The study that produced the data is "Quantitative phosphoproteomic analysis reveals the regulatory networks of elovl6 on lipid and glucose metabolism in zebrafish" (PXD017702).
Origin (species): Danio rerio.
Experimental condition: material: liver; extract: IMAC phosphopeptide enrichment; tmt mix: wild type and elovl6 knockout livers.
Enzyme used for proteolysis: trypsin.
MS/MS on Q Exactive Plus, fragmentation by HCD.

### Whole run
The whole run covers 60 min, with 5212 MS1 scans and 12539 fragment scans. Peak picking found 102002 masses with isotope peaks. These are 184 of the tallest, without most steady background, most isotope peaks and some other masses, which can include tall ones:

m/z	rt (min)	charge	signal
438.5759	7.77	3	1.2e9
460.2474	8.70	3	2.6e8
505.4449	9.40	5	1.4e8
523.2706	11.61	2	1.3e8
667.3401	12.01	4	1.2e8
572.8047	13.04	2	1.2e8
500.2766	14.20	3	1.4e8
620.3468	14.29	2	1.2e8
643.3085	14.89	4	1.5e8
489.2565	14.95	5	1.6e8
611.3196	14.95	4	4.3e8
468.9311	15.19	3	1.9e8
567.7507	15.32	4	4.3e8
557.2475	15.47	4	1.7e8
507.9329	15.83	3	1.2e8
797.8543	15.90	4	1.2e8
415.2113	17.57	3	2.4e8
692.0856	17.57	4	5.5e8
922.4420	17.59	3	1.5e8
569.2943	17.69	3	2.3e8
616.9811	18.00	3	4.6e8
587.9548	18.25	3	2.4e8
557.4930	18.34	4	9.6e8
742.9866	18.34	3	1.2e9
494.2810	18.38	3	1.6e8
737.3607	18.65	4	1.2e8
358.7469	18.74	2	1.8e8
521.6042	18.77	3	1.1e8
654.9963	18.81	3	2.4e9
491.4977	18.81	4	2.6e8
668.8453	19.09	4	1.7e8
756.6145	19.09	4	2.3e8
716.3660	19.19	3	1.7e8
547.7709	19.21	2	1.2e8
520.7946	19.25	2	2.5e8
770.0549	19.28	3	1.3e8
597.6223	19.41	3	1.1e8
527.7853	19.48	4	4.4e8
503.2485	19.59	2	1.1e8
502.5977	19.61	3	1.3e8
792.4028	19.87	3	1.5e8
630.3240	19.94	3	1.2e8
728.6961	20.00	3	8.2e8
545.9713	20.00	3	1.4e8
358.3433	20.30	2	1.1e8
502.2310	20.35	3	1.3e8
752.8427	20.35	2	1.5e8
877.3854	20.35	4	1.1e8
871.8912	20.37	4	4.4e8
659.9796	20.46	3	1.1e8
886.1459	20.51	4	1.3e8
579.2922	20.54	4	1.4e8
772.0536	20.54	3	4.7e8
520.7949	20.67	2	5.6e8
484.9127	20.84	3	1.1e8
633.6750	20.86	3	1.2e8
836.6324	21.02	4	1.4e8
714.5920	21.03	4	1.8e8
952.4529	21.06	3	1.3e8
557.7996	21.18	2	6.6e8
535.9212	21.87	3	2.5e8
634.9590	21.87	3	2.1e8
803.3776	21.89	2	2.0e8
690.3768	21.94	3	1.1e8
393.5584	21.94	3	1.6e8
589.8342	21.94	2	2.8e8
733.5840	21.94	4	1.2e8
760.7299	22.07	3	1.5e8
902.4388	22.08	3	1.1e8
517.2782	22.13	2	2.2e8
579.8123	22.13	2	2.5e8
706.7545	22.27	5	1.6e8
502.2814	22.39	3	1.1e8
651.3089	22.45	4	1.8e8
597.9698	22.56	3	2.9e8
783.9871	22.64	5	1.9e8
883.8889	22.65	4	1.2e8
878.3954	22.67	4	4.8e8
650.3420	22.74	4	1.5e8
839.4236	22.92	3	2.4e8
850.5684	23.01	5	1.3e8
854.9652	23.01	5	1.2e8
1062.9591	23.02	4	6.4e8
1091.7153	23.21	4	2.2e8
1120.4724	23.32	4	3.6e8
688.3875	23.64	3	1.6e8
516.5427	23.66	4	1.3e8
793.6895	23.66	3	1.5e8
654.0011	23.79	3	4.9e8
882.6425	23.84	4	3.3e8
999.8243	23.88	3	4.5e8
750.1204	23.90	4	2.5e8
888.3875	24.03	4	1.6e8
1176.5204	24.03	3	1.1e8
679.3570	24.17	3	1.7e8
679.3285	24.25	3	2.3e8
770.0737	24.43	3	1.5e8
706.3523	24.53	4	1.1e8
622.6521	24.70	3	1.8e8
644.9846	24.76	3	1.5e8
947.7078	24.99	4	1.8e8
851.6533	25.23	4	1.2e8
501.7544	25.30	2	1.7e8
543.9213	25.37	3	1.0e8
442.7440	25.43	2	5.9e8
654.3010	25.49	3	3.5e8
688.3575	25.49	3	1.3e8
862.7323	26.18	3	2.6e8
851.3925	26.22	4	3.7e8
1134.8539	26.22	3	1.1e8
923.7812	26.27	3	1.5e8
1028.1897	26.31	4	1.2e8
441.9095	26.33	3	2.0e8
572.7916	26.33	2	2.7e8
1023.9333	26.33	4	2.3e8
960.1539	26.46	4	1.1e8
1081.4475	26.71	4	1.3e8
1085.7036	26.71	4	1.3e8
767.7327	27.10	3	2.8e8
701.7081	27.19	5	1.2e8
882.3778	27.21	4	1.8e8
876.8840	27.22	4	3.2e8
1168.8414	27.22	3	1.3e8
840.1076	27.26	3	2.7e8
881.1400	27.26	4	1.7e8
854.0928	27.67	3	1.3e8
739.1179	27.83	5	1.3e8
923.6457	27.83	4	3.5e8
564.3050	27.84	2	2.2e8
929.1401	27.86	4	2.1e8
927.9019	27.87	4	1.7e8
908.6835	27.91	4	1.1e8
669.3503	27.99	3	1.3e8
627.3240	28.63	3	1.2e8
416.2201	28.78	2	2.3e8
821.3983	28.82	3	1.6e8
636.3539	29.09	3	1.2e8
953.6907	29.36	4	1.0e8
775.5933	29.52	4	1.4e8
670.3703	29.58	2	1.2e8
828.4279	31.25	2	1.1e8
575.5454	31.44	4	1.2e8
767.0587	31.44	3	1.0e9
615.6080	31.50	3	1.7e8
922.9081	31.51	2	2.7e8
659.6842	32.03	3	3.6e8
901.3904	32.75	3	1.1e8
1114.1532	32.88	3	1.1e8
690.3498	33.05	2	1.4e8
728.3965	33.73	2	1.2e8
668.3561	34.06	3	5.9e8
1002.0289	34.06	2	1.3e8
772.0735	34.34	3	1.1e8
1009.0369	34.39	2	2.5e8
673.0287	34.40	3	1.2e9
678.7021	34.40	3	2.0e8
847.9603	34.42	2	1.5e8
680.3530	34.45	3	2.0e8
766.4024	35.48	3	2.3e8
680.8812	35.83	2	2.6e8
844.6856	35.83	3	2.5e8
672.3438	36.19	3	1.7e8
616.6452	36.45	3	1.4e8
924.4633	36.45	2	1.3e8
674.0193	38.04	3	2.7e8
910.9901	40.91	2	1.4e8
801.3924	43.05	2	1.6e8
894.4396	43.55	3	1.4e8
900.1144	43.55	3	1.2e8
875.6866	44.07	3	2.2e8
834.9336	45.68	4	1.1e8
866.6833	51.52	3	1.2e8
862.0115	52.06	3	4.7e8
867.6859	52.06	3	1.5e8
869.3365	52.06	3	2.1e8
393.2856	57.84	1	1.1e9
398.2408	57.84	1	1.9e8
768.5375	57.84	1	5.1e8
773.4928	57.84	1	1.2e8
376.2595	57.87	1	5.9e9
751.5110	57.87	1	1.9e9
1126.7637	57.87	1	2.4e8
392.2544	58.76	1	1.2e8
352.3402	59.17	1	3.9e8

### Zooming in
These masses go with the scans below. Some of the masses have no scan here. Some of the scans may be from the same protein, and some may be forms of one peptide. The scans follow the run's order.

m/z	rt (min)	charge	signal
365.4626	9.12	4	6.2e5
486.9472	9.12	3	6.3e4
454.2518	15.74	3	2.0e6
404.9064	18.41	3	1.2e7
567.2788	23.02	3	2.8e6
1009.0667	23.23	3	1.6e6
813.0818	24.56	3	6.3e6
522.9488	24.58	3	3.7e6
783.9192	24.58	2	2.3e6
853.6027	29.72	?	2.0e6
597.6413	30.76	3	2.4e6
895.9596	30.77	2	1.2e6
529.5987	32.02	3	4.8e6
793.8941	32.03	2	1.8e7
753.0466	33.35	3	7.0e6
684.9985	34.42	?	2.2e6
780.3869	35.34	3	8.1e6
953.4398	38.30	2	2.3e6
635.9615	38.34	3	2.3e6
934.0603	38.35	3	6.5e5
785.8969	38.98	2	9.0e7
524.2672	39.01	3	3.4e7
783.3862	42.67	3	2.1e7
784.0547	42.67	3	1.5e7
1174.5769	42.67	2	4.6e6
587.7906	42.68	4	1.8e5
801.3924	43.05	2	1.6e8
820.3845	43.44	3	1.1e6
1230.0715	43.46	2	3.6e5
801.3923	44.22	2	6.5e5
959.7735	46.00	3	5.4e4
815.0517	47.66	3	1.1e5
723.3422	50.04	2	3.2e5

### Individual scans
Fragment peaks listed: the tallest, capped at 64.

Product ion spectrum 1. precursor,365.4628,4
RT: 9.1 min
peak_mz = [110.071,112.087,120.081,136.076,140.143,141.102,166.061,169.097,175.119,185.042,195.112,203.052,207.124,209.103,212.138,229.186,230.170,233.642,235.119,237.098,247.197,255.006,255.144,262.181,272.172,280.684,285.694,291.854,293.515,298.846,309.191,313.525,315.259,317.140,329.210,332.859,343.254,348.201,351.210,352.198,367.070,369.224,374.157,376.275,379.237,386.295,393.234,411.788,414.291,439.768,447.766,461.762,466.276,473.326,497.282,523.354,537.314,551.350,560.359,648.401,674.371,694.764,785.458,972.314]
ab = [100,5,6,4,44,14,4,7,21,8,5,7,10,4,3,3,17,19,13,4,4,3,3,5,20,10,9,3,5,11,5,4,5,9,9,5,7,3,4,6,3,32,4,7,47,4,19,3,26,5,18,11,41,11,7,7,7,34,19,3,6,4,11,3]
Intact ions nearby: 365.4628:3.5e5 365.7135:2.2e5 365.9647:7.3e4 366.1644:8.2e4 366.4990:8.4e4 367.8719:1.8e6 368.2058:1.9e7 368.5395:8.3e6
Assignments: 175.119 is y1+ +R; 272.172 is y2+ +P; 369.224 is y3+ +P; 466.276 is y4+ +P; 233.642 is y4++; 537.314 is y5+ +A; 674.371 is y6+ +H; 343.254 is b1+ +(+229.16)-L; 414.291 is b2+ +A; 551.350 is b3+ +H; 648.401 is b4+ +P; 785.458 is b5+ +H; 393.234 is b5++; 461.762 is b6++ +H; 497.282 is b7++ +A; 255.144 is y2-NH3+; 352.198 is y3-NH3+; 315.259 is a1+; 386.295 is a2+; 523.354 is a3+; 141.102 is internal AP-CO; 169.097 is internal AP; 195.112 is internal PP; 207.124 is internal HP-CO; 209.103 is internal AH; 235.119 is internal HP; 110.071 is Imm-H; 112.087 is Imm-R-NH3; 230.170 is intact tag
Suggested sequence: (+229.16)-LAHPHHAPPPR
Assignment confidence: secure, 99%
Protein: Catenin delta-1 isoform X3 (ctnnd1, A0AC58JST6)

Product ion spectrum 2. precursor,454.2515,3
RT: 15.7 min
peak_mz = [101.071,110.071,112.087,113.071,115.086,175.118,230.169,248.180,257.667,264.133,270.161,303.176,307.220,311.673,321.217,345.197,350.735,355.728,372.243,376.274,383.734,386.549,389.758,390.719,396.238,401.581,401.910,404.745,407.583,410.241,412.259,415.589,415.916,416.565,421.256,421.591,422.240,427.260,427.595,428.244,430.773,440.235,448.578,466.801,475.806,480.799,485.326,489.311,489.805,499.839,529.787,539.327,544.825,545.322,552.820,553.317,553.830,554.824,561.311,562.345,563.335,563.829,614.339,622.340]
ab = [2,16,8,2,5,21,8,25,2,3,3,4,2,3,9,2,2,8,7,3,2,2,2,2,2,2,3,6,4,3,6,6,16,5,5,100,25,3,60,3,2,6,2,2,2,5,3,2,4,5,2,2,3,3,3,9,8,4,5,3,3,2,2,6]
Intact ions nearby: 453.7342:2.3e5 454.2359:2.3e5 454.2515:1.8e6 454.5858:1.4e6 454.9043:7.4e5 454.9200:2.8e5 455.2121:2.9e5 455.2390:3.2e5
Assignments: 175.118 is y1+ +R; 303.176 is y2+ +Q; 440.235 is y3+ +H; 553.317 is y4+ +L; 372.243 is b2+ +(+229.16)-AA; 485.326 is b3+ +L; 321.217 is b4++ +R; 529.787 is b7++ +S(+79.97)LH; 622.340 is y5-H3PO4+; 311.673 is y5-H3PO4++; 355.728 is b5-H3PO4++; 480.799 is b7-H3PO4++; 544.825 is b8-H3PO4++; 421.591 is prec-H3PO4+++; 448.578 is prec-NH3+++; 101.071 is Imm-Q; 110.071 is Imm-H; 112.087 is Imm-R-NH3; 230.169 is intact tag; 545.322 is b8-H3PO4++ 13C
Suggested sequence: (+229.16)-AALRS(+79.97)LHQR
Assignment confidence: secure, 99%
Protein: LOW QUALITY PROTEIN: hyccin 2 (LOC100534965, A0AC58GTF4)

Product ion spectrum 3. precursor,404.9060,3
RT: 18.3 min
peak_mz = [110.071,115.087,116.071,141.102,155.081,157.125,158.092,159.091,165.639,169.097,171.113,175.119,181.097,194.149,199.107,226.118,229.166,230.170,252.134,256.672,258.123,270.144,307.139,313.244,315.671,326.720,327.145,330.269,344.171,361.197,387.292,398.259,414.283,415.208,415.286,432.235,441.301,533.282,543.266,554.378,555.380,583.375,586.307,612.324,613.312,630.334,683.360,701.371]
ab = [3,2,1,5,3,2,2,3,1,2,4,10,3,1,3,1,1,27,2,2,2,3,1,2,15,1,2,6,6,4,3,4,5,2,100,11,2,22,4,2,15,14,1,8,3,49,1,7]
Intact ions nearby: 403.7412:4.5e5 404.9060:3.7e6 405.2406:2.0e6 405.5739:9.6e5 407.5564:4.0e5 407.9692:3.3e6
Assignments: 175.119 is y1+ +R; 361.197 is y2+ +W; 432.235 is y3+ +A; 533.282 is y4+ +T; 630.334 is y5+ +P; 315.671 is y5++; 701.371 is y6+ +A; 415.286 is b2+ +K(+229.16)G; 256.672 is b3++ +P; 583.375 is b4+ +A; 158.092 is y1-NH3+; 344.171 is y2-NH3+; 415.208 is y3-NH3+; 612.324 is y5-H2O+; 613.312 is y5-NH3+; 683.360 is y6-H2O+; 398.259 is b2-NH3+; 330.269 is a1+; 387.292 is a2+; 555.380 is a4+; 141.102 is internal PA-CO; 155.081 is internal GP; 169.097 is internal PA; 171.113 is internal PT-CO; 181.097 is internal PT-H2O; 199.107 is internal PT; 226.118 is internal GPA; 252.134 is internal APT-H2O; 258.123 is internal AW; 270.144 is internal APT; 159.091 is Imm-W; 230.170 is intact tag
Suggested sequence: K(+229.16)GPAPTAWR
Assignment confidence: probable, 85%
Other candidates: (+229.16)-KGPAPTAWR, outside chance, 15%
The peaks do not settle the modification site.
Protein: Catenin delta-1 isoform X3 (ctnnd1, A0AC58JST6)

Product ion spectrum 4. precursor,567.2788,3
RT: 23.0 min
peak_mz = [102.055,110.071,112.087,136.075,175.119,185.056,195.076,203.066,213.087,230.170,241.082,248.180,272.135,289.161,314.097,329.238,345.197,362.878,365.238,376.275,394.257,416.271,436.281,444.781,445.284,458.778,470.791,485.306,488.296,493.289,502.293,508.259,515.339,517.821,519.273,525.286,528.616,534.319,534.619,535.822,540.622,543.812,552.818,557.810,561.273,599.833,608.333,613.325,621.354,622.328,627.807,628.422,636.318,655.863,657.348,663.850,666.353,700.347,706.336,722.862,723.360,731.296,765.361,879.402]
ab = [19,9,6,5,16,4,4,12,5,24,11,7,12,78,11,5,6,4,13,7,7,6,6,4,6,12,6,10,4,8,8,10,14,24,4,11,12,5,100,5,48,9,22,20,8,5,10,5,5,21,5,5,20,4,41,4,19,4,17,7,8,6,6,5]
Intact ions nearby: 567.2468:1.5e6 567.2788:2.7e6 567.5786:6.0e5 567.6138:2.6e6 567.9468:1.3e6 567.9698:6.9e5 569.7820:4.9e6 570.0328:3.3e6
Assignments: 175.119 is y1+ +R; 289.161 is y2+ +N; 329.238 is b1+ +(+229.16)-V; 416.271 is b2+ +S; 515.339 is b3+ +V; 628.422 is b4+ +L; 436.281 is b6++ +SR; 706.336 is b10++; 272.135 is y2-NH3+; 731.296 is y6-H3PO4+; 470.791 is b7-H3PO4++; 599.833 is b9-H3PO4++; 657.348 is b10-H3PO4++; 534.619 is prec-H3PO4+++; 561.273 is prec-H2O+++; 102.055 is Imm-E; 112.087 is Imm-R-NH3; 230.170 is intact tag
Suggested sequence: (+229.16)-VSVLSRS(+79.97)EEDNR
Assignment confidence: probable, 95%
Protein: Dedicator of cytokinesis 5 (dock5, A8E1V7)

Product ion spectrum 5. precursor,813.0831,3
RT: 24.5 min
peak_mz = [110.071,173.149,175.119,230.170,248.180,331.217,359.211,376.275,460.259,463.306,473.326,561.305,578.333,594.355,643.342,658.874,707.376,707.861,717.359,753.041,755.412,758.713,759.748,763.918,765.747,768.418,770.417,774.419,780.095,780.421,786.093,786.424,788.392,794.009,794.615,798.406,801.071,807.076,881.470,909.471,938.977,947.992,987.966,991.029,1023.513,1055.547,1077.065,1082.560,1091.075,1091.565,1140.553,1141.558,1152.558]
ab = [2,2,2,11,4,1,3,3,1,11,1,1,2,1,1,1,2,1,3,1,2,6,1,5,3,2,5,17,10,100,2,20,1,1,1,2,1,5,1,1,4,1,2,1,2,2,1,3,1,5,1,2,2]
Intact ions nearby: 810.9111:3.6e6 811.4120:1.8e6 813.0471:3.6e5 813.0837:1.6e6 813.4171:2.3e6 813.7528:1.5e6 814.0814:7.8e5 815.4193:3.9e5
Assignments: 376.275 is y1+ +K(+229.16); 463.306 is y2+ +S; 578.333 is y3+ +D; 707.376 is y4+ +E; 909.471 is y6+ +TT; 1023.513 is y7+ +N; 1152.558 is y8+ +E; 755.412 is y9++ +K(+229.16); 359.211 is b1+ +(+229.16)-E; 460.259 is b2+ +T; 561.305 is b3+ +T; 643.342 is b7++; 707.861 is b8++ +E; 987.966 is b13++; 991.029 is y14-H3PO4++; 717.359 is b5-H3PO4+; 594.355 is b7-H3PO4++; 658.874 is b8-H3PO4++; 881.470 is b12-H3PO4++; 331.217 is a1+; 780.421 is prec-H3PO4+++; 807.076 is prec-H2O+++; 230.170 is intact tag
Suggested sequence: (+229.16)-ETTS(+79.97)SLK(+229.16)ENTTEDSK(+229.16)
Assignment confidence: uncertain, 40%
Other candidates: (+229.16)-ETTSS(+79.97)LK(+229.16)ENTTEDSK(+229.16), outside chance, 35%; (+229.16)-ETT(+79.97)SSLK(+229.16)ENTTEDSK(+229.16), outside chance, 20%
The peaks do not settle the modification site.
Protein: Lysophosphatidic acid receptor 1 (lpar3, K9M3I1)

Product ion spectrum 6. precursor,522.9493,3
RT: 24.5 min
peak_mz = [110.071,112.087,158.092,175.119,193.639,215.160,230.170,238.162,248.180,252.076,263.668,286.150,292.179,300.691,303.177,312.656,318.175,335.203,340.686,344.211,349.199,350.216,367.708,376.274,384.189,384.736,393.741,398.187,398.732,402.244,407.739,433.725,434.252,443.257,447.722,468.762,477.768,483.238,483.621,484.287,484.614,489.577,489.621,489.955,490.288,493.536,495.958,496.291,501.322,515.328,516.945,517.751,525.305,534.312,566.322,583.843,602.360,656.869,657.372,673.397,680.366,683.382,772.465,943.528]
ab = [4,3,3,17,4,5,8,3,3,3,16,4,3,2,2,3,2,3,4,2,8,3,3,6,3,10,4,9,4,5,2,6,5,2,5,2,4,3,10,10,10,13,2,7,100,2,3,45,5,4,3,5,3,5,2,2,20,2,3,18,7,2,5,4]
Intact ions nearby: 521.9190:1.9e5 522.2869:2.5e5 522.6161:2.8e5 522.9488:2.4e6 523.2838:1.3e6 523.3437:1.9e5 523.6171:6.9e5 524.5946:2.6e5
Assignments: 175.119 is y1+ +R; 303.177 is y2+ +Q; 402.244 is y3+ +V; 515.328 is y4+ +L; 602.360 is y5+ +S; 673.397 is y6+ +A; 772.465 is y7+ +V; 943.528 is y9+ +GN; 193.639 is b1++ +(+229.16)-R; 312.656 is b3++ +AS(+79.97); 398.187 is b5++ +GN; 447.722 is b6++ +V; 483.238 is b7++ +A; 158.092 is y1-NH3+; 286.150 is y2-NH3+; 263.668 is b3-H3PO4++; 292.179 is b4-H3PO4++; 349.199 is b5-H3PO4++; 398.732 is b6-H3PO4++; 434.252 is b7-H3PO4++; 477.768 is b8-H3PO4++; 517.751 is b8-H2O++; 534.312 is b9-H3PO4++; 583.843 is b10-H3PO4++; 490.288 is prec-H3PO4+++; 516.945 is prec-H2O+++; 112.087 is Imm-R-NH3; 230.170 is intact tag
Suggested sequence: (+229.16)-RAS(+79.97)GNVASLVQR
Assignment confidence: secure, 99%
Protein: CD2-associated protein (cd2ap, F1R1N9)

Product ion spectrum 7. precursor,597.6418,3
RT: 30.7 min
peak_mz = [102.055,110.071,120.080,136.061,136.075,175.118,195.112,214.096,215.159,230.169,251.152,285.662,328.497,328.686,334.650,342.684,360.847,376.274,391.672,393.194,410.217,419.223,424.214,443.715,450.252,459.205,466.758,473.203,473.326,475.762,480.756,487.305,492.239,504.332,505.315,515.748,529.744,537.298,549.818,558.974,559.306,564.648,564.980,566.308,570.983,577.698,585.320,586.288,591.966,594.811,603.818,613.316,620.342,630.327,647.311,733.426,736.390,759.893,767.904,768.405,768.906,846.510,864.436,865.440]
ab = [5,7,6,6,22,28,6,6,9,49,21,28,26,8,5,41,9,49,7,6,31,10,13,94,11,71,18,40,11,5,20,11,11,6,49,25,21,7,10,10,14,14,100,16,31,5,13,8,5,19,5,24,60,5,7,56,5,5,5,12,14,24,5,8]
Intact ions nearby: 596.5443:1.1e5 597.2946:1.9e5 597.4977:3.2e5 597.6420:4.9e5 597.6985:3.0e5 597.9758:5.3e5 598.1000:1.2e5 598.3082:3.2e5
Assignments: 376.274 is y1+ +K(+229.16); 505.315 is y2+ +E; 620.342 is y3+ +D; 733.426 is y4+ +L; 846.510 is y5+ +L; 251.152 is b2++ +(+229.16)-RD; 334.650 is b3++ +S(+79.97); 391.672 is b4++ +N; 473.203 is b5++ +Y; 529.744 is b6++ +L; 586.288 is b7++ +L; 487.305 is y2-H2O+; 285.662 is b3-H3PO4++; 342.684 is b4-H3PO4++; 424.214 is b5-H3PO4++; 480.756 is b6-H3PO4++; 537.298 is b7-H3PO4++; 594.811 is b8-H3PO4++; 564.980 is prec-H3PO4+++; 591.966 is prec-NH3+++; 102.055 is Imm-E; 136.075 is Imm-Y; 230.169 is intact tag
Suggested sequence: (+229.16)-RDS(+79.97)NYLLDEK(+229.16)
Assignment confidence: secure, 99%
Protein: Hedgehog-interacting protein (hhip, A1A5I0)

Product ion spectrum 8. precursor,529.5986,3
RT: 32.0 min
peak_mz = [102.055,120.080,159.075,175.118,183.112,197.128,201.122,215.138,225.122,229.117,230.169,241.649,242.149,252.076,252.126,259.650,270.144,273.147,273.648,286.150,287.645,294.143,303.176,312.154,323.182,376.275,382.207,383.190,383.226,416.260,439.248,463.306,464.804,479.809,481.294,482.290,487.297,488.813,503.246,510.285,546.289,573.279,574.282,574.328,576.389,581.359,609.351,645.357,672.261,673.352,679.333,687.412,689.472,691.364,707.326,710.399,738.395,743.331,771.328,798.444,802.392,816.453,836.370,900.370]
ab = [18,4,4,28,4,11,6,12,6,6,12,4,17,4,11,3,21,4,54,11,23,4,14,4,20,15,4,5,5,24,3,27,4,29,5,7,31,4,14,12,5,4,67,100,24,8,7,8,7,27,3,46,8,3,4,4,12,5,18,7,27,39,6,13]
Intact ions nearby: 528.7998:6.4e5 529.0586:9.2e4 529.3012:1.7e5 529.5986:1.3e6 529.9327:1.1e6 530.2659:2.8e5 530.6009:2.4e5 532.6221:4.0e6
Assignments: 175.118 is y1+ +R; 303.176 is y2+ +Q; 416.260 is y3+ +L; 487.297 is y4+ +A; 574.328 is y5+ +S; 687.412 is y6+ +I; 816.453 is y7+ +E; 672.261 is b4+; 771.328 is b5+ +V; 900.370 is b6+ +E; 286.150 is y2-NH3+; 798.444 is y7-H2O+; 503.246 is b3-H3PO4+; 574.282 is b4-H3PO4+; 673.352 is b5-H3PO4+; 707.326 is b5-CH4SO+; 802.392 is b6-H3PO4+; 836.370 is b6-CH4SO+; 743.331 is a5+; 159.075 is internal SA; 183.112 is internal IS-H2O; 201.122 is internal IS; 229.117 is internal VE; 242.149 is internal LQ; 102.055 is Imm-E; 230.169 is intact tag
Suggested sequence: (+229.16)-M(+15.99)GS(+79.97)AVEISALQR
Assignment confidence: secure, 99%
Protein: Catenin delta-1 isoform X3 (ctnnd1, A0AC58JST6)

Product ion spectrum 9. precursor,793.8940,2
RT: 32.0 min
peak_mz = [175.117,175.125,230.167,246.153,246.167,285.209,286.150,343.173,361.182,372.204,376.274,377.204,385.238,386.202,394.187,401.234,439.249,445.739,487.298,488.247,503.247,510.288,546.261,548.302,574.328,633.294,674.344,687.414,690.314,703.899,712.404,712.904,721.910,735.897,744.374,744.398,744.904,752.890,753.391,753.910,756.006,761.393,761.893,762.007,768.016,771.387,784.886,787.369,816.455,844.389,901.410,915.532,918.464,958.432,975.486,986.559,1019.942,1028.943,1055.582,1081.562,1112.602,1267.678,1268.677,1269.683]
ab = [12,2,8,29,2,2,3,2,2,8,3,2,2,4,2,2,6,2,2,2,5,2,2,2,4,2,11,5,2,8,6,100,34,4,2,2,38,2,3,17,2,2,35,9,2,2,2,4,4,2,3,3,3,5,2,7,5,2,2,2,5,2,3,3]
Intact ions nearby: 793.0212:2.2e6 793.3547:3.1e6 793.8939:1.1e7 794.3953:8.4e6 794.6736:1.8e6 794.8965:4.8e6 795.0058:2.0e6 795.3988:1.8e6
The same neutral mass as scan 8, in a different charge state and at about the same time. The peaks in common include scan 8's y1+, y4+, y5+, y6+ and y7+.
Assignments: 175.117 is y1+ +R; 487.298 is y4+ +ALQ; 574.328 is y5+ +S; 687.414 is y6+ +I; 816.455 is y7+ +E; 915.532 is y8+ +V; 986.559 is y9+ +A; 377.204 is b1+ +(+229.16)-M(+15.99); 286.150 is y2-NH3+; 1055.582 is y10-H3PO4+; 1112.602 is y11-H3PO4+; 503.247 is b3-H3PO4+; 744.904 is prec-H3PO4++; 761.893 is prec-CH4SO++; 784.886 is prec-H2O++; 230.167 is intact tag
Suggested sequence: (+229.16)-M(+15.99)GS(+79.97)AVEISALQR
Assignment confidence: secure, 99%
Protein: Catenin delta-1 isoform X3 (ctnnd1, A0AC58JST6)

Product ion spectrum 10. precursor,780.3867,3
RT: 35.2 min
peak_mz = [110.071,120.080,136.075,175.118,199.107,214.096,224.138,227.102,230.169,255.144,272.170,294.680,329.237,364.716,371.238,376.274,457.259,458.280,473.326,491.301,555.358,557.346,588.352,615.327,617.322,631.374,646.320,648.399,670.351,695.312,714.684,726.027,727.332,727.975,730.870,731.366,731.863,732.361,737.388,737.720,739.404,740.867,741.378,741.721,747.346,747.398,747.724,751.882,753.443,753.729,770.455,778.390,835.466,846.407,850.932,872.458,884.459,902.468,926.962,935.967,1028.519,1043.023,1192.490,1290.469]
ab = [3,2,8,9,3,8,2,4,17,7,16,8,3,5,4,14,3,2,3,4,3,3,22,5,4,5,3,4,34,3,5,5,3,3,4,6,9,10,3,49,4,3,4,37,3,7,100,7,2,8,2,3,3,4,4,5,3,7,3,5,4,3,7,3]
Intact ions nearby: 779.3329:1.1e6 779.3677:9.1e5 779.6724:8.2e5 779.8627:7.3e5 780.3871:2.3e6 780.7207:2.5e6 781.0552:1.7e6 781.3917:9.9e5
Assignments: 175.118 is y1+ +R; 272.170 is y2+ +P; 371.238 is y3+ +V; 329.237 is b1+ +(+229.16)-V; 648.399 is b3+ +YR; 670.351 is b10++; 751.882 is b11++ +Y; 850.932 is b13++ +PT; 255.144 is y2-NH3+; 739.404 is y7-H3PO4+; 902.468 is y8-H3PO4+; 631.374 is b3-NH3+; 364.716 is b4-NH3++; 935.967 is b15-H3PO4++; 747.724 is prec-H3PO4+++; 199.107 is internal PT; 136.075 is Imm-Y; 230.169 is intact tag
Suggested sequence: (+229.16)-VYRPPPGPMDYPTS(+79.97)TVPR
Assignment confidence: uncertain, 50%
Other candidates: (+229.16)-VYRPPPGPMDYPTST(+79.97)VPR, outside chance, 30%; (+229.16)-VYRPPPGPMDYPT(+79.97)STVPR, outside chance, 5%
The peaks do not settle the modification site.
Protein: Catenin delta-1 isoform X3 (ctnnd1, A0AC58JST6)

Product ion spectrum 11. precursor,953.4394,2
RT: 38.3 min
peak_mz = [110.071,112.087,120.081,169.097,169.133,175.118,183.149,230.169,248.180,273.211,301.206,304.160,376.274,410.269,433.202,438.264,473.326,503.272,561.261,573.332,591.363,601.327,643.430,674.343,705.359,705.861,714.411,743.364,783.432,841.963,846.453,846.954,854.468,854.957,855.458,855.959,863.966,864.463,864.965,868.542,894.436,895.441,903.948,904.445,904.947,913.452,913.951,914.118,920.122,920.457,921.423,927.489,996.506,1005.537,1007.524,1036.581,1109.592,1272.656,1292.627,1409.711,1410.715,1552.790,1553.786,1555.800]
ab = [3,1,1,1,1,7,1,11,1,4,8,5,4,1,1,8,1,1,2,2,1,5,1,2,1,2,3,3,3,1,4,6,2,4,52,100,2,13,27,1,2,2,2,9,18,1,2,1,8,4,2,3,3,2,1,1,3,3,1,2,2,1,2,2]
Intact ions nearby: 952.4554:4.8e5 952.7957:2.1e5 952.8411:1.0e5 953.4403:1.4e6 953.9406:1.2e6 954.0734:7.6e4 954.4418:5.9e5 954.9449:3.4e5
Assignments: 175.118 is y1+ +R; 304.160 is y2+ +E; 433.202 is y3+ +E; 561.261 is y4+ +Q; 674.343 is y5+ +L; 301.206 is b1+ +(+229.16)-A; 438.264 is b2+ +H; 601.327 is b3+ +Y; 714.411 is b4+ +L; 743.364 is y6-H3PO4+; 927.489 is y8-H3PO4+; 783.432 is b5-H3PO4+; 854.468 is b6-H3PO4+; 273.211 is a1+; 410.269 is a2+; 573.332 is a3+; 904.445 is prec-H3PO4++; 110.071 is Imm-H; 112.087 is Imm-R-NH3; 230.169 is intact tag; 904.947 is prec-H3PO4++ 13C
Suggested sequence: (+229.16)-AHYLS(+79.97)AIS(+79.97)LQEER
Assignment confidence: secure, 99%
Protein: LOW QUALITY PROTEIN: hyccin 2 (LOC100534965, A0AC58GTF4)

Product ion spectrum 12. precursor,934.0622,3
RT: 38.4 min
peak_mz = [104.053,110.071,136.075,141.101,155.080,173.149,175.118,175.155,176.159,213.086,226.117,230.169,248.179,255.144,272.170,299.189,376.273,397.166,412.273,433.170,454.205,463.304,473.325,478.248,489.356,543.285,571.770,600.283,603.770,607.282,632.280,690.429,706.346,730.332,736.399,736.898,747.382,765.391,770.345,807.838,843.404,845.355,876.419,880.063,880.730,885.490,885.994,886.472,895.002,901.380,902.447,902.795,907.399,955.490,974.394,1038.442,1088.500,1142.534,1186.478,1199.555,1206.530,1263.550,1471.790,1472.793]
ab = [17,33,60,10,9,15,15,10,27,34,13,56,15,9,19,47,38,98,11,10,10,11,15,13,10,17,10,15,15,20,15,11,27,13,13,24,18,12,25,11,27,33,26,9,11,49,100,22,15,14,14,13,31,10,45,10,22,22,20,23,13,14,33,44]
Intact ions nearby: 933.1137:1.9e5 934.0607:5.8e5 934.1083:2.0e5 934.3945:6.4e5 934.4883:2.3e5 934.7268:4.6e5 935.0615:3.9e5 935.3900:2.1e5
Assignments: 175.118 is y1+ +R; 272.170 is y2+ +P; 607.282 is y5+ +STM(+15.99); 770.345 is y6+ +Y; 907.399 is y7+ +H; 454.205 is y7++; 1038.442 is y8+ +M; 1206.530 is y10+ +PA; 603.770 is y10++; 1263.550 is y11+ +G; 632.280 is y11++; 807.838 is y14++ +YGM; 397.166 is b1+ +(+229.16)-S(+79.97); 730.332 is b4+ +LGY; 845.355 is b5+ +D; 974.394 is b6+ +E; 1186.478 is b8+ +PD; 255.144 is y2-NH3+; 543.285 is y5-CH4SO+; 706.346 is y6-CH4SO+; 843.404 is y7-CH4SO+; 1142.534 is y10-CH4SO+; 571.770 is y10-CH4SO++; 1199.555 is y11-CH4SO+; 600.283 is y11-CH4SO++; 412.273 is b2-H3PO4+; 747.382 is b5-H3PO4+; 876.419 is b6-H3PO4+; 1088.500 is b8-H3PO4+; 155.080 is internal GP; 213.086 is internal PD; 226.117 is internal GPA; 433.170 is internal PDYG; 104.053 is Imm-M; 110.071 is Imm-H; 136.075 is Imm-Y; 230.169 is intact tag
Suggested sequence: (+229.16)-S(+79.97)LGYDEPDYGMGPAMHYSTM(+15.99)PR
Assignment confidence: secure, 99%
Protein: Catenin delta-1 isoform X3 (ctnnd1, A0AC58JST6)

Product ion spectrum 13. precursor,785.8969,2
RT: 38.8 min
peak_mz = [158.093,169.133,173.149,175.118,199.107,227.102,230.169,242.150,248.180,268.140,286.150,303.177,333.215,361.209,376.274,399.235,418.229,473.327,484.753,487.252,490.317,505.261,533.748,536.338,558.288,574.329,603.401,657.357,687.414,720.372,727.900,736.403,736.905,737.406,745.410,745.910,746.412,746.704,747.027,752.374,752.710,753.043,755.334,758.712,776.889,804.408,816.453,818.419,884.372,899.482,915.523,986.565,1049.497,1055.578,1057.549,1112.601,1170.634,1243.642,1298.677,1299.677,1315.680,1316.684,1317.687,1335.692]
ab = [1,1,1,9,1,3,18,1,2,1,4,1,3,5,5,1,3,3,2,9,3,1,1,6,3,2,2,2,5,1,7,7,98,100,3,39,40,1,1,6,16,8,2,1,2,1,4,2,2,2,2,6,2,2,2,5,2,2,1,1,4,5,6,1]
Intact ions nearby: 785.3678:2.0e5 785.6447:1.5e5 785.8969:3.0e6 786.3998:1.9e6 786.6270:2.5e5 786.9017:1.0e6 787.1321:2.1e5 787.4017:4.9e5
Compared with scan 9, this peptide measures about 15.99 Da lighter. The peaks in common include scan 9's y1+, y5+, y6+, y7+, y8+ and y9+. Shifted by that mass: that scan's b1+ to 361.209.
Assignments: 175.118 is y1+ +R; 303.177 is y2+ +Q; 574.329 is y5+ +SAL; 687.414 is y6+ +I; 816.453 is y7+ +E; 915.523 is y8+ +V; 986.565 is y9+ +A; 361.209 is b1+ +(+229.16)-M; 418.229 is b2+ +G; 755.334 is b5+ +S(+79.97)AV; 884.372 is b6+ +E; 158.093 is y1-NH3+; 286.150 is y2-NH3+; 399.235 is y3-NH3+; 1055.578 is y10-H3PO4+; 1112.601 is y11-H3PO4+; 487.252 is b3-H3PO4+; 558.288 is b4-H3PO4+; 657.357 is b5-H3PO4+; 899.482 is b7-H3PO4+; 1057.549 is b9-H3PO4+; 1170.634 is b10-H3PO4+; 333.215 is a1+; 736.905 is prec-H3PO4++; 776.889 is prec-H2O++; 230.169 is intact tag; 737.406 is prec-H3PO4++ 13C
Suggested sequence: (+229.16)-MGS(+79.97)AVEISALQR
Assignment confidence: secure, 99%
Protein: Catenin delta-1 isoform X3 (ctnnd1, A0AC58JST6)

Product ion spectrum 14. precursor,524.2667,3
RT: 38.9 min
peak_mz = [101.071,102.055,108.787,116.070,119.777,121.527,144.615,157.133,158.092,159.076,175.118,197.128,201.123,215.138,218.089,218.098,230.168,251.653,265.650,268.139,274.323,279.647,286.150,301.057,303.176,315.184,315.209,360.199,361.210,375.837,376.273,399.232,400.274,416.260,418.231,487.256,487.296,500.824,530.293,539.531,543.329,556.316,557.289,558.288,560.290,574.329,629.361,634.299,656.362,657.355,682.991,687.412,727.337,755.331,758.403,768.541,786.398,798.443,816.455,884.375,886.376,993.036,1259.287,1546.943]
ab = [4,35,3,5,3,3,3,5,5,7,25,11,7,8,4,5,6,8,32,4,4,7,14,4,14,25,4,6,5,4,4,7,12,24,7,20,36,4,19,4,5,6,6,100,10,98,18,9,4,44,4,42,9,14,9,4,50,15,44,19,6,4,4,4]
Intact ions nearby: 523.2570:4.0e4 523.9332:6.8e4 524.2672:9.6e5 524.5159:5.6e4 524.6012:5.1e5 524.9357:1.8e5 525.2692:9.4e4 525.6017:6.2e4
The same neutral mass as scan 13, in a different charge state and at about the same time. The peaks in common include that scan's b2+, b5+, b6+, y1+, y2+, y5+, y6+ and y7+.
Assignments: 175.118 is y1+ +R; 303.176 is y2+ +Q; 416.260 is y3+ +L; 487.296 is y4+ +A; 574.329 is y5+ +S; 687.412 is y6+ +I; 816.455 is y7+ +E; 361.210 is b1+ +(+229.16)-M; 418.231 is b2+ +G; 755.331 is b5+ +S(+79.97)AV; 884.375 is b6+ +E; 158.092 is y1-NH3+; 286.150 is y2-NH3+; 399.232 is y3-NH3+; 556.316 is y5-H2O+; 798.443 is y7-H2O+; 487.256 is b3-H3PO4+; 558.288 is b4-H3PO4+; 657.355 is b5-H3PO4+; 786.398 is b6-H3PO4+; 727.337 is a5+; 159.076 is internal SA; 201.123 is internal IS; 101.071 is Imm-Q; 102.055 is Imm-E; 230.168 is intact tag
Suggested sequence: (+229.16)-MGS(+79.97)AVEISALQR
Assignment confidence: secure, 99%
Protein: Catenin delta-1 isoform X3 (ctnnd1, A0AC58JST6)

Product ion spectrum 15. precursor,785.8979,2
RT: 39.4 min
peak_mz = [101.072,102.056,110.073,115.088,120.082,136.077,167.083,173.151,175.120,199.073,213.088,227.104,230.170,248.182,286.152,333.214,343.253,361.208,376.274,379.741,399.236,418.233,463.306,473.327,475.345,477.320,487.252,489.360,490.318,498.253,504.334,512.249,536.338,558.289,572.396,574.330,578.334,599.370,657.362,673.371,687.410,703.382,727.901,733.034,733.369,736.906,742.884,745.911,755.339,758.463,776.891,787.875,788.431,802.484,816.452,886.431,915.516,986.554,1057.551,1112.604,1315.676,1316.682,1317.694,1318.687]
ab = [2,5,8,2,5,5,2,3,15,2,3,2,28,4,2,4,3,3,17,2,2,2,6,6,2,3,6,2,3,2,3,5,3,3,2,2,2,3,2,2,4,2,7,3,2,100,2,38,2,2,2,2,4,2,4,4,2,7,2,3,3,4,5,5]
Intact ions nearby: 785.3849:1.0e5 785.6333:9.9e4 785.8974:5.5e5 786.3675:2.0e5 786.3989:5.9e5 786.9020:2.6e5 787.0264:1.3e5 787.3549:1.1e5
The same precursor as scan 13. Recurring here: scan 13's b2+, b5+, y1+, y5+, y6+, y7+, y8+ and y9+.
Assignments: 175.120 is y1+ +R; 574.330 is y5+; 687.410 is y6+ +I; 816.452 is y7+ +E; 915.516 is y8+ +V; 986.554 is y9+ +A; 361.208 is b1+ +(+229.16)-M; 418.233 is b2+ +G; 755.339 is b5+ +S(+79.97)AV; 286.152 is y2-NH3+; 399.236 is y3-NH3+; 1112.604 is y11-H3PO4+; 487.252 is b3-H3PO4+; 558.289 is b4-H3PO4+; 657.362 is b5-H3PO4+; 1057.551 is b9-H3PO4+; 333.214 is a1+; 736.906 is prec-H3PO4++; 776.891 is prec-H2O++; 230.170 is intact tag
Suggested sequence: (+229.16)-MGS(+79.97)AVEISALQR
Assignment confidence: secure, 99%
Protein: Catenin delta-1 isoform X3 (ctnnd1, A0AC58JST6)

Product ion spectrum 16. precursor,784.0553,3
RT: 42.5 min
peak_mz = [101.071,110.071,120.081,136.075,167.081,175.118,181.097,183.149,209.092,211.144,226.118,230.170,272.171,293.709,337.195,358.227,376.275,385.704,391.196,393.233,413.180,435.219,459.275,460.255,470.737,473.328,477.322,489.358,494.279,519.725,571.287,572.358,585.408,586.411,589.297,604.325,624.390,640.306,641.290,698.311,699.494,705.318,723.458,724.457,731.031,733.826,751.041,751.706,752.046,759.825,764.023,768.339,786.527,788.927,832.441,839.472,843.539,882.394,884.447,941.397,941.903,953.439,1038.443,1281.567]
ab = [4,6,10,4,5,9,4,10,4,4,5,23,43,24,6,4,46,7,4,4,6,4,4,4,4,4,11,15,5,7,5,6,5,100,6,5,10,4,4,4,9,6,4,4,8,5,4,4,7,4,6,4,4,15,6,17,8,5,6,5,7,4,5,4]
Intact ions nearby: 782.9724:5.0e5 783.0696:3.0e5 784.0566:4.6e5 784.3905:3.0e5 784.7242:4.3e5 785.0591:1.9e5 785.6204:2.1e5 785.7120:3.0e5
Assignments: 376.275 is y1+ +K(+229.16); 477.322 is y2+ +T; 624.390 is y3+ +F; 723.458 is y4+ +V; 358.227 is b1+ +(+229.16)-Q; 1038.443 is b7+; 101.071 is Imm-Q; 120.081 is Imm-F; 230.170 is intact tag; 724.457 is y4+ 13C
Suggested sequence: (+229.16)-QAS(+79.97)QENALEETDVFTK(+229.16) with an M+2 precursor
Assignment confidence: favoured, 80%
Other candidates: something else, outside chance, 20%
Protein: non-specific serine/threonine protein kinase (bmp2k, A0A0R4IUS2), if the peptide is right

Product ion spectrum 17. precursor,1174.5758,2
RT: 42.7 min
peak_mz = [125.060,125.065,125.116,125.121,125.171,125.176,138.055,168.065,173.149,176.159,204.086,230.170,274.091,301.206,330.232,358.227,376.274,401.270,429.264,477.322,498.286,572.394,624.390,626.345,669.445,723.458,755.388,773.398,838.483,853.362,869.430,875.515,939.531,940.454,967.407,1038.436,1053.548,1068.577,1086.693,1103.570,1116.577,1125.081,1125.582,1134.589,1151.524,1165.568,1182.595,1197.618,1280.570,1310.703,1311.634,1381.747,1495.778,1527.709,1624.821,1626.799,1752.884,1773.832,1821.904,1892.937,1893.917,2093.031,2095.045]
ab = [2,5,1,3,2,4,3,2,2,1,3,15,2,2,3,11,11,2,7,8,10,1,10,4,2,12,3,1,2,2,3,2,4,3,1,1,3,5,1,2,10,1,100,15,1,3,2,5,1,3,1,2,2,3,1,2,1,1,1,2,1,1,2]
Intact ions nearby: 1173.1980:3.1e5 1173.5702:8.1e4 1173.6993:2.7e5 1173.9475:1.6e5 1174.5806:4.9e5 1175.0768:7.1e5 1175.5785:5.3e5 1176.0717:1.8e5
Assignments: 376.274 is y1+ +K(+229.16); 477.322 is y2+ +T; 624.390 is y3+ +F; 723.458 is y4+ +V; 838.483 is y5+ +D; 939.531 is y6+ +T; 1068.577 is y7+ +E; 1197.618 is y8+ +E; 1310.703 is y9+ +L; 1381.747 is y10+ +A; 1495.778 is y11+ +N; 1624.821 is y12+ +E; 1752.884 is y13+ +Q; 358.227 is b1+ +(+229.16)-Q; 429.264 is b2+ +A; 853.362 is b5+ +S(+79.97)QE; 967.407 is b6+ +N; 1038.436 is b7+ +A; 1151.524 is b8+ +L; 1280.570 is b9+ +E; 1821.904 is y14-H3PO4+; 1892.937 is y15-H3PO4+; 498.286 is b3-H3PO4+; 626.345 is b4-H3PO4+; 755.388 is b5-H3PO4+; 869.430 is b6-H3PO4+; 1053.548 is b8-H3PO4+; 1182.595 is b9-H3PO4+; 1311.634 is b10-H3PO4+; 1527.709 is b12-H3PO4+; 1773.832 is b14-H3PO4+; 330.232 is a1+; 401.270 is a2+; 1125.582 is prec-H3PO4++; 1165.568 is prec-H2O++; 230.170 is intact tag
Suggested sequence: (+229.16)-QAS(+79.97)QENALEETDVFTK(+229.16)
Assignment confidence: secure, 99%
Protein: non-specific serine/threonine protein kinase (bmp2k, A0A0R4IUS2)

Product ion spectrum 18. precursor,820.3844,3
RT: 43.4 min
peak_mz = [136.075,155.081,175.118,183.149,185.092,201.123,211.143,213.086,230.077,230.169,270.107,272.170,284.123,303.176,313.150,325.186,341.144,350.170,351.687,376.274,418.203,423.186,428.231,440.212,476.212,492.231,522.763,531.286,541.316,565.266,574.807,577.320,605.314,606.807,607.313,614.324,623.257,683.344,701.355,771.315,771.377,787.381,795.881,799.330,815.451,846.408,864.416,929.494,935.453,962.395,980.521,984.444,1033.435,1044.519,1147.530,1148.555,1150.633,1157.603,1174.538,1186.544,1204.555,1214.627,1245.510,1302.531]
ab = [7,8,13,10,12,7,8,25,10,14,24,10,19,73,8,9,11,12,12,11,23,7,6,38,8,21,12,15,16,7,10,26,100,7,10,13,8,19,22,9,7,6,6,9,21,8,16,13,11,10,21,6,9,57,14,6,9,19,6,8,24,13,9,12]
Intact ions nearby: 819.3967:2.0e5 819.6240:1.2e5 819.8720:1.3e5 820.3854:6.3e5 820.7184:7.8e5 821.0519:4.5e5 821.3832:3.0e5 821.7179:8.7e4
Assignments: 175.118 is y1+ +R; 303.176 is y2+ +Q; 418.203 is y3+ +D; 531.286 is y4+ +I; 799.330 is y6+ +ST(+79.97); 962.395 is y7+ +Y; 1033.435 is y8+ +A; 1245.510 is y10+ +PD; 623.257 is y10++; 1302.531 is y11+ +G; 492.231 is b2+ +(+229.16)-DM(+15.99); 605.314 is b3+ +I; 815.451 is b5+ +PL; 929.494 is b6+ +N; 1044.519 is b7+ +D; 1157.603 is b8+ +I; 1214.627 is b9+ +G; 614.324 is y5-H3PO4+; 701.355 is y6-H3PO4+; 864.416 is y7-H3PO4+; 935.453 is y8-H3PO4+; 1147.530 is y10-H3PO4+; 1204.555 is y11-H3PO4+; 428.231 is b2-CH4SO+; 541.316 is b3-CH4SO+; 980.521 is b7-CH4SO+; 1150.633 is b9-CH4SO+; 577.320 is a3+; 155.081 is internal GP; 183.149 is internal IP-CO; 185.092 is internal PD-CO; 211.143 is internal IP; 213.086 is internal PD; 230.077 is internal ND; 270.107 is internal GPD; 284.123 is internal PDA; 325.186 is internal PLN; 341.144 is internal GPDA; 440.212 is internal PLND; 136.075 is Imm-Y; 230.169 is intact tag
Suggested sequence: (+229.16)-DM(+15.99)IPLNDIGPDAYST(+79.97)IDQR
Assignment confidence: probable, 95%
Other candidates: (+229.16)-DM(+15.99)IPLNDIGPDAYS(+79.97)TIDQR, outside chance, 5%
The peaks do not settle the modification site.
Protein: Catenin delta-1 isoform X3 (ctnnd1, A0AC58JST6)

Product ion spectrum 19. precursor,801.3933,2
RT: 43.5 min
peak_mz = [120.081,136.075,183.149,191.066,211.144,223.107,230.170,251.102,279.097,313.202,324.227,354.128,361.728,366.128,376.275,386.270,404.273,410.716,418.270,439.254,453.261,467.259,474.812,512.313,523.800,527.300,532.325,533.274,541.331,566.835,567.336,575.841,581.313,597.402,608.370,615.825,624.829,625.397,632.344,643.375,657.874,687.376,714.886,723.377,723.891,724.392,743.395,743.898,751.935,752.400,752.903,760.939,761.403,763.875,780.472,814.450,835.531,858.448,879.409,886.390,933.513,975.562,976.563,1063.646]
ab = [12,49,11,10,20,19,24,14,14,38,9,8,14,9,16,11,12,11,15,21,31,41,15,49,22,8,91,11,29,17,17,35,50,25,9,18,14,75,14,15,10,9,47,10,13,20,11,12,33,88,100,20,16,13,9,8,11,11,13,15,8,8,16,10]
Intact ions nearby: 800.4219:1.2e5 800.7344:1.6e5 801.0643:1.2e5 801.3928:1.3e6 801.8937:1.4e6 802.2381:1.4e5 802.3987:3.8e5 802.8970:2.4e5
Assignments: 191.066 is y2+ +DG; 354.128 is y3+ +Y; 879.409 is y8+; 386.270 is b1+ +(+229.16)-R; 723.377 is b4+ +GS(+79.97)L; 933.513 is b6+ +PL; 467.259 is b6++; 523.800 is b7++ +L; 581.313 is b8++ +D; 624.829 is b9++ +S; 763.875 is b11++ +YD; 512.313 is b3-H3PO4+; 625.397 is b4-H3PO4+; 835.531 is b6-H3PO4+; 418.270 is b6-H3PO4++; 474.812 is b7-H3PO4++; 1063.646 is b8-H3PO4+; 532.325 is b8-H3PO4++; 575.841 is b9-H3PO4++; 615.825 is b9-H2O++; 714.886 is b11-H3PO4++; 752.400 is prec-H3PO4++; 183.149 is internal LP-CO; 211.144 is internal LP; 223.107 is internal SY-CO; 251.102 is internal SY; 279.097 is internal YD; 324.227 is internal LPL; 366.128 is internal DSY; 439.254 is internal PLLD; 136.075 is Imm-Y; 230.170 is intact tag; 752.903 is prec-H3PO4++ 13C
Suggested sequence: (+229.16)-RGS(+79.97)LPLLDSYDG
Assignment confidence: secure, 99%
Protein: Catenin delta-1 isoform X3 (ctnnd1, A0AC58JST6)

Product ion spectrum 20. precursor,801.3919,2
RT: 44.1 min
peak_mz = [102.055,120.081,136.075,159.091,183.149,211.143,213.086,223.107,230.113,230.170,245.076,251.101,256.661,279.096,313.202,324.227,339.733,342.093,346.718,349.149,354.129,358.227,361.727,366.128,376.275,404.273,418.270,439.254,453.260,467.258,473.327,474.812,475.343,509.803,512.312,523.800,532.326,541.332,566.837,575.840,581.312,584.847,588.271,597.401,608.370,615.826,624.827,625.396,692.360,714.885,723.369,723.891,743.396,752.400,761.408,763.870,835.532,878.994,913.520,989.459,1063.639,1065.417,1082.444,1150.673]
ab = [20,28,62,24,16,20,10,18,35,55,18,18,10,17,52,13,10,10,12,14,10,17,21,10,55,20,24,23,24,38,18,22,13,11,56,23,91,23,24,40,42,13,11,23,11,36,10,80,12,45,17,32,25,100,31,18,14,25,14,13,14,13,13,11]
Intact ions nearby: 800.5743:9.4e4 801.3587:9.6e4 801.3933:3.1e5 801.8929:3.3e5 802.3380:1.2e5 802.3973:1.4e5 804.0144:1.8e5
Same precursor as scan 19. Shared peaks include that scan's b4+, b6++, b7++, b8++, b9++, b11++ and y3+.
Assignments: 354.129 is y3+ +YDG; 723.369 is b4+; 467.258 is b6++ +PL; 523.800 is b7++ +L; 581.312 is b8++ +D; 624.827 is b9++ +S; 763.870 is b11++ +YD; 512.312 is b3-H3PO4+; 625.396 is b4-H3PO4+; 835.532 is b6-H3PO4+; 418.270 is b6-H3PO4++; 474.812 is b7-H3PO4++; 1063.639 is b8-H3PO4+; 532.326 is b8-H3PO4++; 1150.673 is b9-H3PO4+; 575.840 is b9-H3PO4++; 615.826 is b9-H2O++; 714.885 is b11-H3PO4++; 752.400 is prec-H3PO4++; 183.149 is internal LP-CO; 211.143 is internal LP; 223.107 is internal SY-CO; 251.101 is internal SY; 279.096 is internal YD; 324.227 is internal LPL; 366.128 is internal DSY; 439.254 is internal PLLD; 136.075 is Imm-Y; 230.170 is intact tag
Suggested sequence: (+229.16)-RGS(+79.97)LPLLDSYDG
Assignment confidence: secure, 99%
Protein: Catenin delta-1 isoform X3 (ctnnd1, A0AC58JST6)

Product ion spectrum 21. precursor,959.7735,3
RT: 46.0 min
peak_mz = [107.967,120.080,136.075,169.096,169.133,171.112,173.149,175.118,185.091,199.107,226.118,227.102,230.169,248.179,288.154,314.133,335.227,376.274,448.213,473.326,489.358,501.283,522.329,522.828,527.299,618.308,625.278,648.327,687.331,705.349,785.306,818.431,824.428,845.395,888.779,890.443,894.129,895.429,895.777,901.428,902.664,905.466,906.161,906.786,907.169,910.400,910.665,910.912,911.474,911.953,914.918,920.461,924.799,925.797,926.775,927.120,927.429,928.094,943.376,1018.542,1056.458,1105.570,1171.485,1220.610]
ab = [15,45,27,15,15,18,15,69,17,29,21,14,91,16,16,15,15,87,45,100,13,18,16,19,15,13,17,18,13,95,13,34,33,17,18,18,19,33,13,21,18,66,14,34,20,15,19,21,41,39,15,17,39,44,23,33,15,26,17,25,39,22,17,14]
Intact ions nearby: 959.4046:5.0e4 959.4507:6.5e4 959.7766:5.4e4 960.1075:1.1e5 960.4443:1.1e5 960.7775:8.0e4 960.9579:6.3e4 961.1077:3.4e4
Assignments: 175.118 is y1+ +R; 448.213 is y4+ +SAD; 648.327 is y6+ +SL; 705.349 is y7+ +G; 818.431 is y8+ +L; 905.466 is y9+ +S; 1018.542 is y10+ +L; 1105.570 is y11+ +S; 1220.610 is y12+ +D; 625.278 is b3+ +(+229.16)-S(+79.97)LD; 785.306 is b4+ +C(+57.02); 943.376 is b6+ +TG; 1056.458 is b7+ +L; 1171.485 is b8+ +N(+0.98); 527.299 is b3-H3PO4+; 687.331 is b4-H3PO4+; 845.395 is b6-H3PO4+; 288.154 is internal SLS; 314.133 is internal PTD; 230.169 is intact tag
Suggested sequence: (+229.16)-S(+79.97)LDC(+57.02)TGLN(+0.98)GSSGPTDSLSLGSLSADR
Assignment confidence: probable, 85%
Other candidates: (+229.16)-S(+79.97)LDC(+57.02)TGLNGSSGPTDSLSLGSLSADR with an M+1 precursor, outside chance, 5%
Either deamidation, or the instrument picked a heavier isotope.
Protein: LOW QUALITY PROTEIN: hyccin 2 (LOC100534965, A0AC58GTF4)

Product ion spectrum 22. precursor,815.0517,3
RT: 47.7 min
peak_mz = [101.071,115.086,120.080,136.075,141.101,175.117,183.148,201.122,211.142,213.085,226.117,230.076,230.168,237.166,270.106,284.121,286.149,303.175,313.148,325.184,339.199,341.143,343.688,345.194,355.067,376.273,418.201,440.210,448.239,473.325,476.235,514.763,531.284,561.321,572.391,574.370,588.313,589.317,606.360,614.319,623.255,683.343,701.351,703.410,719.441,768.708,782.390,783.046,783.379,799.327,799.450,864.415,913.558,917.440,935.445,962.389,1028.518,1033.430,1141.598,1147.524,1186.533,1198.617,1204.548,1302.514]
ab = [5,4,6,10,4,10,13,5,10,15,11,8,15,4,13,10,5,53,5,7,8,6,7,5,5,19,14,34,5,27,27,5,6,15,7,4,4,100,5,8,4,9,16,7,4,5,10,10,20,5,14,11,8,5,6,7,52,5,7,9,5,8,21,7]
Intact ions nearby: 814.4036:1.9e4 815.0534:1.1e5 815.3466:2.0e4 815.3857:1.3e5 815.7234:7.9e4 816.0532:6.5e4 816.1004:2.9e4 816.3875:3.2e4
Compared with scan 18, this peptide measures about 16.00 Da lighter. Shared peaks include that scan's y2+, y3+, y4+, y6+, y7+, y8+, y10++ and y11+. Moved by the same mass: that scan's b2+ to 476.235, b3+ to 589.317, b5+ to 799.450, b7+ to 1028.518, b8+ to 1141.598.
Assignments: 175.117 is y1+ +R; 303.175 is y2+ +Q; 418.201 is y3+ +D; 531.284 is y4+ +I; 799.327 is y6+ +ST(+79.97); 962.389 is y7+ +Y; 1033.430 is y8+ +A; 623.255 is y10++ +PD; 1302.514 is y11+ +G; 345.194 is b1+ +(+229.16)-D; 476.235 is b2+ +M; 589.317 is b3+ +I; 799.450 is b5+ +PL; 1028.518 is b7+ +ND; 1141.598 is b8+ +I; 1198.617 is b9+ +G; 286.149 is y2-NH3+; 614.319 is y5-H3PO4+; 701.351 is y6-H3PO4+; 864.415 is y7-H3PO4+; 935.445 is y8-H3PO4+; 1147.524 is y10-H3PO4+; 1204.548 is y11-H3PO4+; 448.239 is a2+; 561.321 is a3+; 782.390 is prec-H3PO4+++; 183.148 is internal IP-CO; 211.142 is internal IP; 213.085 is internal PD; 230.076 is internal ND; 270.106 is internal GPD; 284.121 is internal PDA; 325.184 is internal PLN; 341.143 is internal GPDA; 440.210 is internal PLND; 101.071 is Imm-Q; 136.075 is Imm-Y; 230.168 is intact tag
Suggested sequence: (+229.16)-DMIPLNDIGPDAYST(+79.97)IDQR
Assignment confidence: probable, 85%
Other candidates: (+229.16)-DMIPLNDIGPDAYS(+79.97)TIDQR, outside chance, 10%
The peaks do not settle the modification site.
Protein: Catenin delta-1 isoform X3 (ctnnd1, A0AC58JST6)

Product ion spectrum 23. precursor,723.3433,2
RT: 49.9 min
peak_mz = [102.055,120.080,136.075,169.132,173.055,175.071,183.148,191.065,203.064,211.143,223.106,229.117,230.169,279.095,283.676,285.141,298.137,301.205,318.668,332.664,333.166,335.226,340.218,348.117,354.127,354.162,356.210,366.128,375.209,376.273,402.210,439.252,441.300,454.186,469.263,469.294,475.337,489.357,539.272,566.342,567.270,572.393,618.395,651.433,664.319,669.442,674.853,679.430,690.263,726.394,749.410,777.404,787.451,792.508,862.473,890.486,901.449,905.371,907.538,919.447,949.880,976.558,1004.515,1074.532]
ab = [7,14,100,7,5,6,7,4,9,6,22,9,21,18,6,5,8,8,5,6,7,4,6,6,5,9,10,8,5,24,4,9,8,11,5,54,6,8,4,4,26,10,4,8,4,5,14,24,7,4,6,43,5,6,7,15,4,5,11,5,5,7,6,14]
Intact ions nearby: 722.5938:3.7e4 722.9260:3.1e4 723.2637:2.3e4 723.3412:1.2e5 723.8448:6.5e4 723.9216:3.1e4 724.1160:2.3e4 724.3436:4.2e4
Relative to scan 19, the neutral mass is about 156.10 Da lighter. Shared peaks include that scan's y2+ and y3+. Shifted by that mass: that scan's b4+ to 567.270 (b3+ here), b6+ to 777.404 (b5+ here).
Assignments: 191.065 is y2+ +DG; 354.127 is y3+ +Y; 454.186 is b2+ +(+229.16)-GS(+79.97); 567.270 is b3+ +L; 664.319 is b4+ +P; 777.404 is b5+ +L; 890.486 is b6+ +L; 173.055 is y2-H2O+; 356.210 is b2-H3PO4+; 469.294 is b3-H3PO4+; 566.342 is b4-H3PO4+; 679.430 is b5-H3PO4+; 792.508 is b6-H3PO4+; 907.538 is b7-H3PO4+; 1074.532 is b8-H2O+; 539.272 is a3+; 749.410 is a5+; 175.071 is internal DS-CO; 183.148 is internal LP-CO; 203.064 is internal DS; 211.143 is internal LP; 229.117 is internal LD; 279.095 is internal YD; 348.117 is internal DSY-H2O; 366.128 is internal DSY; 439.252 is internal PLLD; 136.075 is Imm-Y; 230.169 is intact tag
Suggested sequence: (+229.16)-GS(+79.97)LPLLDSYDG
Assignment confidence: secure, 99%
Protein: Catenin delta-1 isoform X3 (ctnnd1, A0AC58JST6)

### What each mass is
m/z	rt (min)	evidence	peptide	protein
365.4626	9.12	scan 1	(+229.16)-LAHPHHAPPPR	ctnnd1
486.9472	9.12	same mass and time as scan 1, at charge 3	(+229.16)-LAHPHHAPPPR	ctnnd1
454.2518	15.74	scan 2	(+229.16)-AALRS(+79.97)LHQR	LOW QUALITY PROTEIN: hyccin 2 (A0AC58GTF4)
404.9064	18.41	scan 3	K(+229.16)GPAPTAWR (site uncertain)	ctnnd1
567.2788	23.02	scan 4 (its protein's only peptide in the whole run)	(+229.16)-VSVLSRS(+79.97)EEDNR	dock5 (rests on one peptide)
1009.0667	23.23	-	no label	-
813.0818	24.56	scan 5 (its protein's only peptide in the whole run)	(+229.16)-ETTS(+79.97)SLK(+229.16)ENTTEDSK(+229.16) (site uncertain)	lpar3 (rests on one peptide)
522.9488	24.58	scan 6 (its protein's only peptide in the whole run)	(+229.16)-RAS(+79.97)GNVASLVQR	cd2ap (rests on one peptide)
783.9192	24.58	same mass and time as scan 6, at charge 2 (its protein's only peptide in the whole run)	(+229.16)-RAS(+79.97)GNVASLVQR	cd2ap (rests on one peptide)
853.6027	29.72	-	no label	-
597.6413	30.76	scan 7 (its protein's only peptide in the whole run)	(+229.16)-RDS(+79.97)NYLLDEK(+229.16)	hhip (rests on one peptide)
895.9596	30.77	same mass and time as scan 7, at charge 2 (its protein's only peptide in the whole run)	(+229.16)-RDS(+79.97)NYLLDEK(+229.16)	hhip (rests on one peptide)
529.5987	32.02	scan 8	(+229.16)-M(+15.99)GS(+79.97)AVEISALQR	ctnnd1
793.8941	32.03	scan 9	(+229.16)-M(+15.99)GS(+79.97)AVEISALQR	ctnnd1
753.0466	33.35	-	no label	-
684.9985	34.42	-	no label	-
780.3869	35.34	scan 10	(+229.16)-VYRPPPGPMDYPTS(+79.97)TVPR (site uncertain)	ctnnd1
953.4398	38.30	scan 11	(+229.16)-AHYLS(+79.97)AIS(+79.97)LQEER	LOW QUALITY PROTEIN: hyccin 2 (A0AC58GTF4)
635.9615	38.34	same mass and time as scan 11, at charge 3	(+229.16)-AHYLS(+79.97)AIS(+79.97)LQEER	LOW QUALITY PROTEIN: hyccin 2 (A0AC58GTF4)
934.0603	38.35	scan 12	(+229.16)-S(+79.97)LGYDEPDYGMGPAMHYSTM(+15.99)PR	ctnnd1
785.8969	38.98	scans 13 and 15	(+229.16)-MGS(+79.97)AVEISALQR	ctnnd1
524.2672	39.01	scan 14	(+229.16)-MGS(+79.97)AVEISALQR	ctnnd1
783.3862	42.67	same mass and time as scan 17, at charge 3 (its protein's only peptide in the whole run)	(+229.16)-QAS(+79.97)QENALEETDVFTK(+229.16)	bmp2k (rests on one peptide)
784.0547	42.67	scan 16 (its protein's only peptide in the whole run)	(+229.16)-QAS(+79.97)QENALEETDVFTK(+229.16) with an M+2 precursor (uncertain)	bmp2k, if the peptide is right (rests on one peptide)
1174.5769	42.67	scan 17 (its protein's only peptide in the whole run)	(+229.16)-QAS(+79.97)QENALEETDVFTK(+229.16)	bmp2k (rests on one peptide)
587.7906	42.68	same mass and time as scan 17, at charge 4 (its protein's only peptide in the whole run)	(+229.16)-QAS(+79.97)QENALEETDVFTK(+229.16)	bmp2k (rests on one peptide)
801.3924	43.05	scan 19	(+229.16)-RGS(+79.97)LPLLDSYDG	ctnnd1
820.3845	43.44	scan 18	(+229.16)-DM(+15.99)IPLNDIGPDAYST(+79.97)IDQR (site uncertain)	ctnnd1
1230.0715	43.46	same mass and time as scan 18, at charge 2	(+229.16)-DM(+15.99)IPLNDIGPDAYST(+79.97)IDQR (site uncertain)	ctnnd1
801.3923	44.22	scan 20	(+229.16)-RGS(+79.97)LPLLDSYDG	ctnnd1
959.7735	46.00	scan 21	(+229.16)-S(+79.97)LDC(+57.02)TGLN(+0.98)GSSGPTDSLSLGSLSADR	LOW QUALITY PROTEIN: hyccin 2 (A0AC58GTF4)
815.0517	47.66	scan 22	(+229.16)-DMIPLNDIGPDAYST(+79.97)IDQR (site uncertain)	ctnnd1
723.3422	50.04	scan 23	(+229.16)-GS(+79.97)LPLLDSYDG	ctnnd1

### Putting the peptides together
- Scans 1, 3, 8, 9, 10, 12, 13, 14, 15, 18, 19, 20, 22 and 23: 8 peptides of Catenin delta-1 isoform X3 (ctnnd1, A0AC58JST6). These scans cover residues 157-174, 242-253, 267-299, 344-352, 875-893 and 920-931 of its 931 residues.
- Scans 2, 11 and 21: 3 peptides of LOW QUALITY PROTEIN: hyccin 2 (LOC100534965, A0AC58GTF4). These scans cover residues 388-396 and 447-485 of its 525 residues.